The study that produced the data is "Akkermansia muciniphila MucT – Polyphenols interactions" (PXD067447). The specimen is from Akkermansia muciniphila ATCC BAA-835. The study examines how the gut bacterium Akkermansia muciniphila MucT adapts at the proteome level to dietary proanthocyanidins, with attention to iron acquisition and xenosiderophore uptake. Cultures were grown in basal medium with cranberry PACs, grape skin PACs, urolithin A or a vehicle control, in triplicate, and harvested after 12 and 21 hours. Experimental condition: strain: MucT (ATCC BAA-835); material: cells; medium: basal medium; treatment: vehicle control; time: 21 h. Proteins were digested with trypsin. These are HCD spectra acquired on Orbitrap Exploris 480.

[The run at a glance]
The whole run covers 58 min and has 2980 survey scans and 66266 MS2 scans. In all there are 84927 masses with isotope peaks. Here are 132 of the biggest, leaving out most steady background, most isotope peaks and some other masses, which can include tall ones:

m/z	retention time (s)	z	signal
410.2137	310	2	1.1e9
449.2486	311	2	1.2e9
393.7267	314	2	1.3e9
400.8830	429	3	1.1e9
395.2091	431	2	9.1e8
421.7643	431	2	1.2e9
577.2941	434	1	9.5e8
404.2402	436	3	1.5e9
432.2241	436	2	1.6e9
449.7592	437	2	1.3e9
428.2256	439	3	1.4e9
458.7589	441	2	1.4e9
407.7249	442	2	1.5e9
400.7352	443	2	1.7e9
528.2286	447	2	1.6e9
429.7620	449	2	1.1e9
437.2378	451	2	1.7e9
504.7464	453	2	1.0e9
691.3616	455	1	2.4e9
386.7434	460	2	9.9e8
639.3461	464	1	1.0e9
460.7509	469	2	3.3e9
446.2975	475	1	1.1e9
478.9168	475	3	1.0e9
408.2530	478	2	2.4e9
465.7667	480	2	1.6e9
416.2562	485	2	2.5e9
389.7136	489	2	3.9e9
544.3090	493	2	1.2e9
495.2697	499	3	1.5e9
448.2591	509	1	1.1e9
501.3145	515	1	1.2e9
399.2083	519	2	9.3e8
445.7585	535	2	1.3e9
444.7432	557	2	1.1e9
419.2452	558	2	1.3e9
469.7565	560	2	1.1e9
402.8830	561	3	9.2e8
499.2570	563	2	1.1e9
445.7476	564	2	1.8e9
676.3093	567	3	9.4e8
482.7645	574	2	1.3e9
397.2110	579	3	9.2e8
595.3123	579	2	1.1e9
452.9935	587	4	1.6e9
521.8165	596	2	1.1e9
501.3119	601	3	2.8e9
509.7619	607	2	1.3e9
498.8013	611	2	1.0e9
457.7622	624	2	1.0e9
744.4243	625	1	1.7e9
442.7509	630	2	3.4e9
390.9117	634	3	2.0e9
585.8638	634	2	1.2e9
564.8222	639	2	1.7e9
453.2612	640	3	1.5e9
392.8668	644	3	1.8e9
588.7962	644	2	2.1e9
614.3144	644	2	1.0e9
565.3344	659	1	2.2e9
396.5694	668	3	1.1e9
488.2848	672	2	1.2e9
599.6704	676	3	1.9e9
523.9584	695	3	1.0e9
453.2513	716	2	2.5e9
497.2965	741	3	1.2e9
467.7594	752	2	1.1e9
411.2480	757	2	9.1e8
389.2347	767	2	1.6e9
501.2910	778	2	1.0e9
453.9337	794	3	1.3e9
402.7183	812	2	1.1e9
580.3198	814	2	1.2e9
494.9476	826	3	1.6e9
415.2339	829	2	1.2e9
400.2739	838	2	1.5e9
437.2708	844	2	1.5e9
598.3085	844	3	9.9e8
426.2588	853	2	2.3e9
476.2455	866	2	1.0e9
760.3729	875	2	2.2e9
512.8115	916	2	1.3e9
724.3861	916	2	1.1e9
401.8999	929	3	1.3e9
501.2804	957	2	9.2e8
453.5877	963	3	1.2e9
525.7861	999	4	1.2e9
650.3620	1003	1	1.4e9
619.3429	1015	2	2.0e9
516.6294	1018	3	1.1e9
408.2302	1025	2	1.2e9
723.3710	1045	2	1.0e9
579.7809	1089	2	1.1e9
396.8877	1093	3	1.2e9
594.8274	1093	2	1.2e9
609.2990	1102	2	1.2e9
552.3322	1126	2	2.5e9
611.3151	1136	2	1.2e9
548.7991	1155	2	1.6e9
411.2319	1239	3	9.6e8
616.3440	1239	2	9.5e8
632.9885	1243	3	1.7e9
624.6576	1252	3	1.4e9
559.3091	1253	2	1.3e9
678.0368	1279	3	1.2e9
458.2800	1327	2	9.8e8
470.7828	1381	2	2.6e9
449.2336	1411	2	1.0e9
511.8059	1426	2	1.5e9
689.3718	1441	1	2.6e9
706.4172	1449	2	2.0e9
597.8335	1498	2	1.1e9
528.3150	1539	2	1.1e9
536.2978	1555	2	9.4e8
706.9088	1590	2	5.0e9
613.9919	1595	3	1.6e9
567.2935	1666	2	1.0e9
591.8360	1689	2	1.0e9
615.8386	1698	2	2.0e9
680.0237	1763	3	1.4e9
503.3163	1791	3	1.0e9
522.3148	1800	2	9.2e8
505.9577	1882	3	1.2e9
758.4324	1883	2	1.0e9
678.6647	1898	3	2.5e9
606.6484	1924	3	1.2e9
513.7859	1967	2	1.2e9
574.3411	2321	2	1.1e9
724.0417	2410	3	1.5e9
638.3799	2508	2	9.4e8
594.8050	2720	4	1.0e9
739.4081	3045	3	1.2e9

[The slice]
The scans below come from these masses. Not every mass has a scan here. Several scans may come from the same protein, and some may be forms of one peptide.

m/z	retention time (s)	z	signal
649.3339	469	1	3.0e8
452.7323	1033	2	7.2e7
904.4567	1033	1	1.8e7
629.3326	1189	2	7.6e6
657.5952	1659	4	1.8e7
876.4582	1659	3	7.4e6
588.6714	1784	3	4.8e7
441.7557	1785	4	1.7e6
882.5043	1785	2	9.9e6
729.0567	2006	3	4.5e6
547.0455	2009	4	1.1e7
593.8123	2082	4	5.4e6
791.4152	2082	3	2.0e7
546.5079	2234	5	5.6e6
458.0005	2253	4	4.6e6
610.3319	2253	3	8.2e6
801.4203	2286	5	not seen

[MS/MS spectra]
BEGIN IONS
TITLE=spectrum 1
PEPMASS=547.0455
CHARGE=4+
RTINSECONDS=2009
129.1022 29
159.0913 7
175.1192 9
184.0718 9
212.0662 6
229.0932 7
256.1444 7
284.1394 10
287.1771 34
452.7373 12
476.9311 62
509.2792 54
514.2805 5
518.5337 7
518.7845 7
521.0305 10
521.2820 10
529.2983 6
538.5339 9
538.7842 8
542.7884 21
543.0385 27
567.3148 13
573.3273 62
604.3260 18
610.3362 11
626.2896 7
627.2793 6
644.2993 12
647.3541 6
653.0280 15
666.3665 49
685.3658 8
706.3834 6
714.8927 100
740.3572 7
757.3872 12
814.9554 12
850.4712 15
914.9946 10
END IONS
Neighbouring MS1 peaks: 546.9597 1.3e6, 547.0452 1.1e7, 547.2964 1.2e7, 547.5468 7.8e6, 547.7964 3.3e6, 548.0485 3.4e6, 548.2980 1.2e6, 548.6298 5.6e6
Suggested sequence: NNKEASLPWKLMAELRER
How sure: near certain
Source protein: Redoxin domain protein (Amuc_0260, B2UMF4)
Ion assignments:
159.09,immonium W
175.12,y1
212.07,b2-NH3
229.09,b2
256.14,internal PW-CO
284.14,internal PW
287.18,y4++
452.74,y7++
476.93,y11+++
509.28,y8++
518.53,y17++++
518.78,y17++++ 13C
542.79,prec-NH3++++
543.04,prec-NH3++++ 13C
567.31,y14+++
573.33,y9++
626.29,b6-H2O
627.28,b6-NH3
644.30,b6
653.03,y16+++
666.37,y10++
685.37,y5-NH3
706.38,y11-NH3++
714.89,y11++
740.36,b7-NH3
757.39,b7
814.96,y13++
850.47,y14++
914.99,y15++

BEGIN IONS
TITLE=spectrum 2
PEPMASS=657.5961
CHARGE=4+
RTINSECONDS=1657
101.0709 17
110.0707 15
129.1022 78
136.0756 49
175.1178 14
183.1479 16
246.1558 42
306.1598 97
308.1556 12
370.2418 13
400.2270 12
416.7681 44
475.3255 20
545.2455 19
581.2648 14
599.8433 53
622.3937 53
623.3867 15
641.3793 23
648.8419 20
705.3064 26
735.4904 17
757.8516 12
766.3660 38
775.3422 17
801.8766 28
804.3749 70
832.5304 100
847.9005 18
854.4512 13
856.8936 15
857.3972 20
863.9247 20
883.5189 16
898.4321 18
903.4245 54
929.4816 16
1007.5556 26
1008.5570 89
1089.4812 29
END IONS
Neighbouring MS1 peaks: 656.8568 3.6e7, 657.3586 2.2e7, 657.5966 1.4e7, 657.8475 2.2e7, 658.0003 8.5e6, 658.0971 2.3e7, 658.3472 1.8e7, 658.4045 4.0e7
Suggested sequence: KMQEMGVVQEDKQYTPLFSKLK
How sure: very likely
Source protein: Redoxin domain protein (Amuc_0260, B2UMF4)
Ion assignments:
101.07,immonium Q
129.10,y1-H2O
136.08,immonium Y
416.77,y7++
475.33,y4
622.39,y5
705.31,b6
757.85,b13-NH3++
766.37,b13++
804.37,b7
832.53,y7
847.90,b14++
854.45,y14-NH3++
898.43,b15++

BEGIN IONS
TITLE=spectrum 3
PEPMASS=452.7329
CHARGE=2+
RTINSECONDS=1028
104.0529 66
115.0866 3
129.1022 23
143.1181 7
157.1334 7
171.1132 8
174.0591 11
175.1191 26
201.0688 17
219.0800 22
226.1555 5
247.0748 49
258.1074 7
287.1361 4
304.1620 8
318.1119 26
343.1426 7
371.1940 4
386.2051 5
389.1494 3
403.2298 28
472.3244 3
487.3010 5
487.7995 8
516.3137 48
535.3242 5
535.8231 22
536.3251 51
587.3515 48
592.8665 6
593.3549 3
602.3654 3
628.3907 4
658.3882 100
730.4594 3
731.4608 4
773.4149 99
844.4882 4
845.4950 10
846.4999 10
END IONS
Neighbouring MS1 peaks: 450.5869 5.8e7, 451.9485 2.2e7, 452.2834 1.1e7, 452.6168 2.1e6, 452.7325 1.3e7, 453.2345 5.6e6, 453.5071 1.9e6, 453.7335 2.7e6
Suggested sequence: MDAALVER
How sure: near certain
Source protein: Redoxin domain protein (Amuc_0260, B2UMF4)
Ion assignments:
104.05,immonium M
175.12,y1
219.08,a2
247.07,b2
258.11,internal DAA
287.14,y2-NH3
304.16,y2
318.11,b3
371.19,internal DAAL
386.21,y3-NH3
389.15,b4
403.23,y3
516.31,y4
587.35,y5
658.39,y6
773.41,y7

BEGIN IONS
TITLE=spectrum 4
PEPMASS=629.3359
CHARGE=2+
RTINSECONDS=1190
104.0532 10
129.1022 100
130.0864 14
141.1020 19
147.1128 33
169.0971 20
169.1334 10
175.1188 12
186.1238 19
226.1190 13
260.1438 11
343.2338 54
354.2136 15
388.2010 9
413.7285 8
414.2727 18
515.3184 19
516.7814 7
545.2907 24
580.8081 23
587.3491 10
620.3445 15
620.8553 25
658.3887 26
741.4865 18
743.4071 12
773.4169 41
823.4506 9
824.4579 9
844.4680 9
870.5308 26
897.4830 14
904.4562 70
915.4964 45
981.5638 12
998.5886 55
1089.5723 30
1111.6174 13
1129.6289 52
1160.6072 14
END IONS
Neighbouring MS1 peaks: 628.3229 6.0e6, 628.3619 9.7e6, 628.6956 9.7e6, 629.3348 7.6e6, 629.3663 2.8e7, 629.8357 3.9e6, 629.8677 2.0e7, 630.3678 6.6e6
Relative to scan 3, the neutral mass is about 353.21 Da heavier. Shared peaks include that scan's y1, y5, y6 and y7.
Suggested sequence: PAGKMDAALVER
How sure: near certain
Source protein: Redoxin domain protein (Amuc_0260, B2UMF4)
Ion assignments:
104.05,immonium M
141.10,a2
169.10,b2
175.12,y1
226.12,b3
354.21,b4
388.20,internal AGKM
516.78,y9++
545.29,y10++
580.81,y11++
587.35,y5
658.39,y6
773.42,y7
904.46,y8
1089.57,y10
1160.61,y11

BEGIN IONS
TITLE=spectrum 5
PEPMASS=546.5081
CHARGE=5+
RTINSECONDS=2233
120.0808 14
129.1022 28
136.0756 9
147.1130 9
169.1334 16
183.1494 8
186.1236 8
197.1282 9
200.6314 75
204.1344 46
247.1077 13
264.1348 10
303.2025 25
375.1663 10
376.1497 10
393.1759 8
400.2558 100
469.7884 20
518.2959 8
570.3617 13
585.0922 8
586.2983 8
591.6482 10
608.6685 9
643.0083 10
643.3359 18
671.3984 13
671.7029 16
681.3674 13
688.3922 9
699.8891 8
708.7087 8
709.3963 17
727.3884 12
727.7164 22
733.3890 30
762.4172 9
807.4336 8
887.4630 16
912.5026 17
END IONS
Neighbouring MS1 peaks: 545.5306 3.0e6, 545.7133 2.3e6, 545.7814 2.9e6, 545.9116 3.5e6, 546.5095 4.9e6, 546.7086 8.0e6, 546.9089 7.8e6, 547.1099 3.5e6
Suggested sequence: QYTPLFSKLKWFNHPGLTGLPVGK
How sure: very likely
Source protein: Redoxin domain protein (Amuc_0260, B2UMF4)
Ion assignments:
120.08,immonium F
129.10,y1-H2O
136.08,immonium Y
147.11,y1
169.13,internal PV-CO
186.12,y2-H2O
197.13,internal PV
200.63,y4++
204.13,y2
264.13,a2
303.20,y3
375.17,b3-H2O
376.15,b3-NH3
393.18,b3
400.26,y4
469.79,y10++
570.36,y6
709.40,y19+++
887.46,b14-NH3++

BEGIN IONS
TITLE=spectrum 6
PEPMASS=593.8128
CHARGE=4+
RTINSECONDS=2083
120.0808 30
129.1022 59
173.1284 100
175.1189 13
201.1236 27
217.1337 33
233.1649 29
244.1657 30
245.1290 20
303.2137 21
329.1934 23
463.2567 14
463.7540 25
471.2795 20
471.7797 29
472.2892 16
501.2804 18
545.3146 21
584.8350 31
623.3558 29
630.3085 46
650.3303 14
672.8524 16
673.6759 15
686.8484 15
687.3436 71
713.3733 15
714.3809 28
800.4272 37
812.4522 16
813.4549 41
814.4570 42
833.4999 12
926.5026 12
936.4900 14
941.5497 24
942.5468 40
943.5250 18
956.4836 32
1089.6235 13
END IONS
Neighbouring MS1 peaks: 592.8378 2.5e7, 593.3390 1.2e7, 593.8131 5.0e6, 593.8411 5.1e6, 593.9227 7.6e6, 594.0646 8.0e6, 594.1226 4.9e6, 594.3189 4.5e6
Suggested sequence: TVFISFWRGHNNILGETAPGR
How sure: very likely
Source protein: Redoxin domain protein (Amuc_0260, B2UMF4)
Ion assignments:
120.08,immonium F
173.13,a2
175.12,y1
201.12,b2
329.19,y3
501.28,y5
687.34,y7
800.43,y8
936.49,b16++
956.48,y17++

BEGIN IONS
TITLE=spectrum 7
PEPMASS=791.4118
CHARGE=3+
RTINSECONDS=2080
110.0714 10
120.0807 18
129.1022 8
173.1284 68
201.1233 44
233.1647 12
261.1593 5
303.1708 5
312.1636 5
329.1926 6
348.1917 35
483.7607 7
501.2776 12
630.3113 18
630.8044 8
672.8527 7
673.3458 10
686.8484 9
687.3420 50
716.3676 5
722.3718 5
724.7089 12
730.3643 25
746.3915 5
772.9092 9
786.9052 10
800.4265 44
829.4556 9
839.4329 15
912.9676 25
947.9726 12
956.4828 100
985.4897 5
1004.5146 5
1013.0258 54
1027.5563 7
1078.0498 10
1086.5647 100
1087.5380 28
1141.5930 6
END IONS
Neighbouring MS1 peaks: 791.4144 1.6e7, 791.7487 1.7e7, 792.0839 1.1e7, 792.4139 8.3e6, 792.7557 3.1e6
The same neutral mass as scan 6, at another charge and at about the same time. Recurring here: that scan's b2, y3, y5, y7, y8 and y17++.
Suggested sequence: TVFISFWRGHNNILGETAPGR
How sure: near certain
Source protein: Redoxin domain protein (Amuc_0260, B2UMF4)
Ion assignments:
110.07,immonium H
120.08,immonium F
173.13,a2
201.12,b2
233.16,internal FI-CO
261.16,internal FI
312.16,y3-NH3
329.19,y3
348.19,b3
501.28,y5
673.35,b11++
687.34,y7
724.71,y19+++
730.36,b12++
746.39,y14++
786.91,b13++
800.43,y8
839.43,y15++
912.97,y16++
947.97,y17-NH3++
956.48,y17++
1004.51,y18-NH3++
1013.03,y18++
1027.56,y10
1078.05,y19-NH3++
1086.56,y19++
1141.59,y11

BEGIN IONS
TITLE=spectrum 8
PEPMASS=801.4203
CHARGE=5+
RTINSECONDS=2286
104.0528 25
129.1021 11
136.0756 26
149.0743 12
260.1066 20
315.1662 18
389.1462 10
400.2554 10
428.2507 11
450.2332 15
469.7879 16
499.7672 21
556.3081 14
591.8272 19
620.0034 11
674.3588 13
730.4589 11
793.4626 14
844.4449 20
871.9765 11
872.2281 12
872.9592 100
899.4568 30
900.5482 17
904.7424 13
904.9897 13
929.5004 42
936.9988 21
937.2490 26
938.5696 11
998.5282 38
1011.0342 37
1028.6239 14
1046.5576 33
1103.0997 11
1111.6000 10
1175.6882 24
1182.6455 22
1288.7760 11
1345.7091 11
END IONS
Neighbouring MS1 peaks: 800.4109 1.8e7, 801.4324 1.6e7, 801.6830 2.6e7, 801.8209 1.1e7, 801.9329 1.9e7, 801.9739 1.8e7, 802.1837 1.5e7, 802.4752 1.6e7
Suggested sequence: MQEMGVVQEDKQYTPLFSKLKWFNHPGLTGLPVGK
How sure: toss-up
Source protein: Redoxin domain protein (Amuc_0260, B2UMF4), if the peptide is right
Ion assignments:
104.05,immonium M
129.10,y1-H2O
136.08,immonium Y
260.11,b2
389.15,b3
400.26,y4
469.79,y10++
938.57,y10
Looks chimeric with: NSLLFQGISLINRK (2+), giving b3 315.17, b4 428.25, y6 730.46, y9 1028.62, y10 1175.69, y11 1288.78

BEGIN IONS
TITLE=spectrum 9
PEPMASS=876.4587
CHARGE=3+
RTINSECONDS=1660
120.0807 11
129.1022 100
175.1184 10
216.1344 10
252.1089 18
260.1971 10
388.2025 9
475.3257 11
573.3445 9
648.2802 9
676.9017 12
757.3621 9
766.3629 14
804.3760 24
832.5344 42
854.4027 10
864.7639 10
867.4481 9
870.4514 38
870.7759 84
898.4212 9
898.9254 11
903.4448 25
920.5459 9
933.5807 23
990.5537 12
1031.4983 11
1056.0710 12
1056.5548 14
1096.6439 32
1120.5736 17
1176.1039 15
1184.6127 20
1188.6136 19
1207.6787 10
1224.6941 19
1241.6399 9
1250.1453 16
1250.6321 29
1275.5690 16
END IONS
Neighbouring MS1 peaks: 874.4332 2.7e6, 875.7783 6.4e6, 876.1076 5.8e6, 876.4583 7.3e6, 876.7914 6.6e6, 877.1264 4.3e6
Same neutral mass as scan 2, in a different charge state and at about the same time. Shared peaks include scan 2's b7, b13++, b15++, y4 and y7.
Suggested sequence: KMQEMGVVQEDKQYTPLFSKLK
How sure: near certain
Source protein: Redoxin domain protein (Amuc_0260, B2UMF4)
Ion assignments:
120.08,immonium F
129.10,y1-H2O
216.13,internal SK
260.20,y2
388.20,b3
475.33,y4
573.34,internal PLFSK
648.28,b5
676.90,y11++
757.36,b13-H2O++
766.36,b13++
804.38,b7
832.53,y7
870.45,prec-H2O+++
870.78,prec-NH3+++
898.42,b15++
898.93,b15++ 13C
903.44,b8
933.58,y8
990.55,y17++
1031.50,b9
1056.07,y18++
1096.64,y9
1120.57,y19++
1176.10,y20-NH3++
1184.61,y20++
1207.68,y10-NH3
1224.69,y10
1241.64,y21-NH3++
1250.15,y21++
1275.57,b11

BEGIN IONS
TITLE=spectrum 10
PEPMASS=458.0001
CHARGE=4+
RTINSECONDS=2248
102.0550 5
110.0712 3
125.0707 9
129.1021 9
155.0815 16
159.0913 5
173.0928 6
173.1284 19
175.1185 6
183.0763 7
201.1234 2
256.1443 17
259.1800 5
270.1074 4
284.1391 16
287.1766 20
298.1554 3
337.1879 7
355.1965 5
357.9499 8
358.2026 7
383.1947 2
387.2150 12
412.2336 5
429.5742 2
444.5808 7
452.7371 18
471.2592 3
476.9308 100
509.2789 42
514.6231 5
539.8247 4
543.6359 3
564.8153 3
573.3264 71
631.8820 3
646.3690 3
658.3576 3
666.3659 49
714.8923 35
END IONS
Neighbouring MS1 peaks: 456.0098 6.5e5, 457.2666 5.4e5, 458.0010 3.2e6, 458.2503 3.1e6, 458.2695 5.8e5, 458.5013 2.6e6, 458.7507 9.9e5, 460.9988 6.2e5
Against scan 1, this peptide measures about 356.18 Da lighter. Recurring here: that scan's y1, y4++, y7++, y8++, y9++, y10++, y11++ and y11+++.
Suggested sequence: EASLPWKLMAELRER
How sure: near certain
Source protein: Redoxin domain protein (Amuc_0260, B2UMF4)
Ion assignments:
102.06,a1
159.09,immonium W
173.09,a2
173.13,internal SL-CO
175.12,y1
183.08,b2-H2O
201.12,internal SL
256.14,internal PW-CO
270.11,b3-H2O
284.14,internal PW
287.18,y4++
383.19,b4-H2O
387.22,y6++
412.23,internal PWK
444.58,y10+++
452.74,y7++
476.93,y11+++
509.28,y8++
514.62,y12+++
543.64,y13+++
564.82,y9-NH3++
573.33,y9++
666.37,y10++
714.89,y11++

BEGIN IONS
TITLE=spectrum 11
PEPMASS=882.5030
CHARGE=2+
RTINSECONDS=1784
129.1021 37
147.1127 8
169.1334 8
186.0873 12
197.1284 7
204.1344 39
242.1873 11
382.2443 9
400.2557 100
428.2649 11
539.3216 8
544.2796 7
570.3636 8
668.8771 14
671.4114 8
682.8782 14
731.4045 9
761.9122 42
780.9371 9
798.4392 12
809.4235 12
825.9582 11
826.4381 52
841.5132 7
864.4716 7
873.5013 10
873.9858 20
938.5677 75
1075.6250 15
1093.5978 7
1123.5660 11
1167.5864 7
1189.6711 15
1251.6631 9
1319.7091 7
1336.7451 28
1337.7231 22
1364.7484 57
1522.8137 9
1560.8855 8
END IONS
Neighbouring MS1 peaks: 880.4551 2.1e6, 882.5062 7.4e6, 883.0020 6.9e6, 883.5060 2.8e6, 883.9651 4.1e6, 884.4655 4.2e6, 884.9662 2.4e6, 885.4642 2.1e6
Relative to scan 5, the neutral mass is about 964.51 Da lighter. Shared peaks include that scan's y1, y2, y4 and y6.
Suggested sequence: LKWFNHPGLTGLPVGK
How sure: near certain
Source protein: Redoxin domain protein (Amuc_0260, B2UMF4)
Ion assignments:
129.10,y1-H2O
147.11,y1
169.13,internal PV-CO
197.13,internal PV
204.13,y2
242.19,b2
382.24,y4-H2O
400.26,y4
428.26,b3
539.32,internal PGLTGL
570.36,y6
668.88,y13++
671.41,y7
682.88,b12++
731.40,b13++
761.91,y14++
780.94,b14++
798.44,a6
825.96,y15++
826.44,b6
841.51,y9
873.50,prec-H2O++
873.99,prec-NH3++
938.57,y10
1075.63,y11
1093.60,b9
1189.67,y12
1251.66,b11
1319.71,y13-NH3
1336.75,y13
1364.75,b12
1522.81,y14
1560.89,b14

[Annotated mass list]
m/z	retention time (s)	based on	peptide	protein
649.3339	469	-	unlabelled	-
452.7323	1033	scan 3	MDAALVER	Redoxin domain protein (B2UMF4)
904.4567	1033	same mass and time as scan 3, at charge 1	MDAALVER	Redoxin domain protein (B2UMF4)
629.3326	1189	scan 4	PAGKMDAALVER	Redoxin domain protein (B2UMF4)
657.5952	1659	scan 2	KMQEMGVVQEDKQYTPLFSKLK	Redoxin domain protein (B2UMF4)
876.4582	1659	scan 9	KMQEMGVVQEDKQYTPLFSKLK	Redoxin domain protein (B2UMF4)
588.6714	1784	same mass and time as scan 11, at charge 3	LKWFNHPGLTGLPVGK	Redoxin domain protein (B2UMF4)
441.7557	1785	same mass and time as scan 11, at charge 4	LKWFNHPGLTGLPVGK	Redoxin domain protein (B2UMF4)
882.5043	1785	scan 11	LKWFNHPGLTGLPVGK	Redoxin domain protein (B2UMF4)
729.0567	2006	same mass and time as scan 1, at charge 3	NNKEASLPWKLMAELRER	Redoxin domain protein (B2UMF4)
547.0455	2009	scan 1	NNKEASLPWKLMAELRER	Redoxin domain protein (B2UMF4)
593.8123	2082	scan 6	TVFISFWRGHNNILGETAPGR	Redoxin domain protein (B2UMF4)
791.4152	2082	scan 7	TVFISFWRGHNNILGETAPGR	Redoxin domain protein (B2UMF4)
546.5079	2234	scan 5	QYTPLFSKLKWFNHPGLTGLPVGK	Redoxin domain protein (B2UMF4)
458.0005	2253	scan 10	EASLPWKLMAELRER	Redoxin domain protein (B2UMF4)
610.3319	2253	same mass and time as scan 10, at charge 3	EASLPWKLMAELRER	Redoxin domain protein (B2UMF4)
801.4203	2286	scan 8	MQEMGVVQEDKQYTPLFSKLKWFNHPGLTGLPVGK (uncertain)	Redoxin domain protein (B2UMF4), if the peptide is right

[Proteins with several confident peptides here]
- Scans 1, 2, 3, 4, 5, 6, 7, 9, 10 and 11: 8 peptides of Redoxin domain protein (Amuc_0260, B2UMF4). These scans cover residues 296-307, 319-336 and 391-447 of its 730 residues. Scan 8 may belong here too.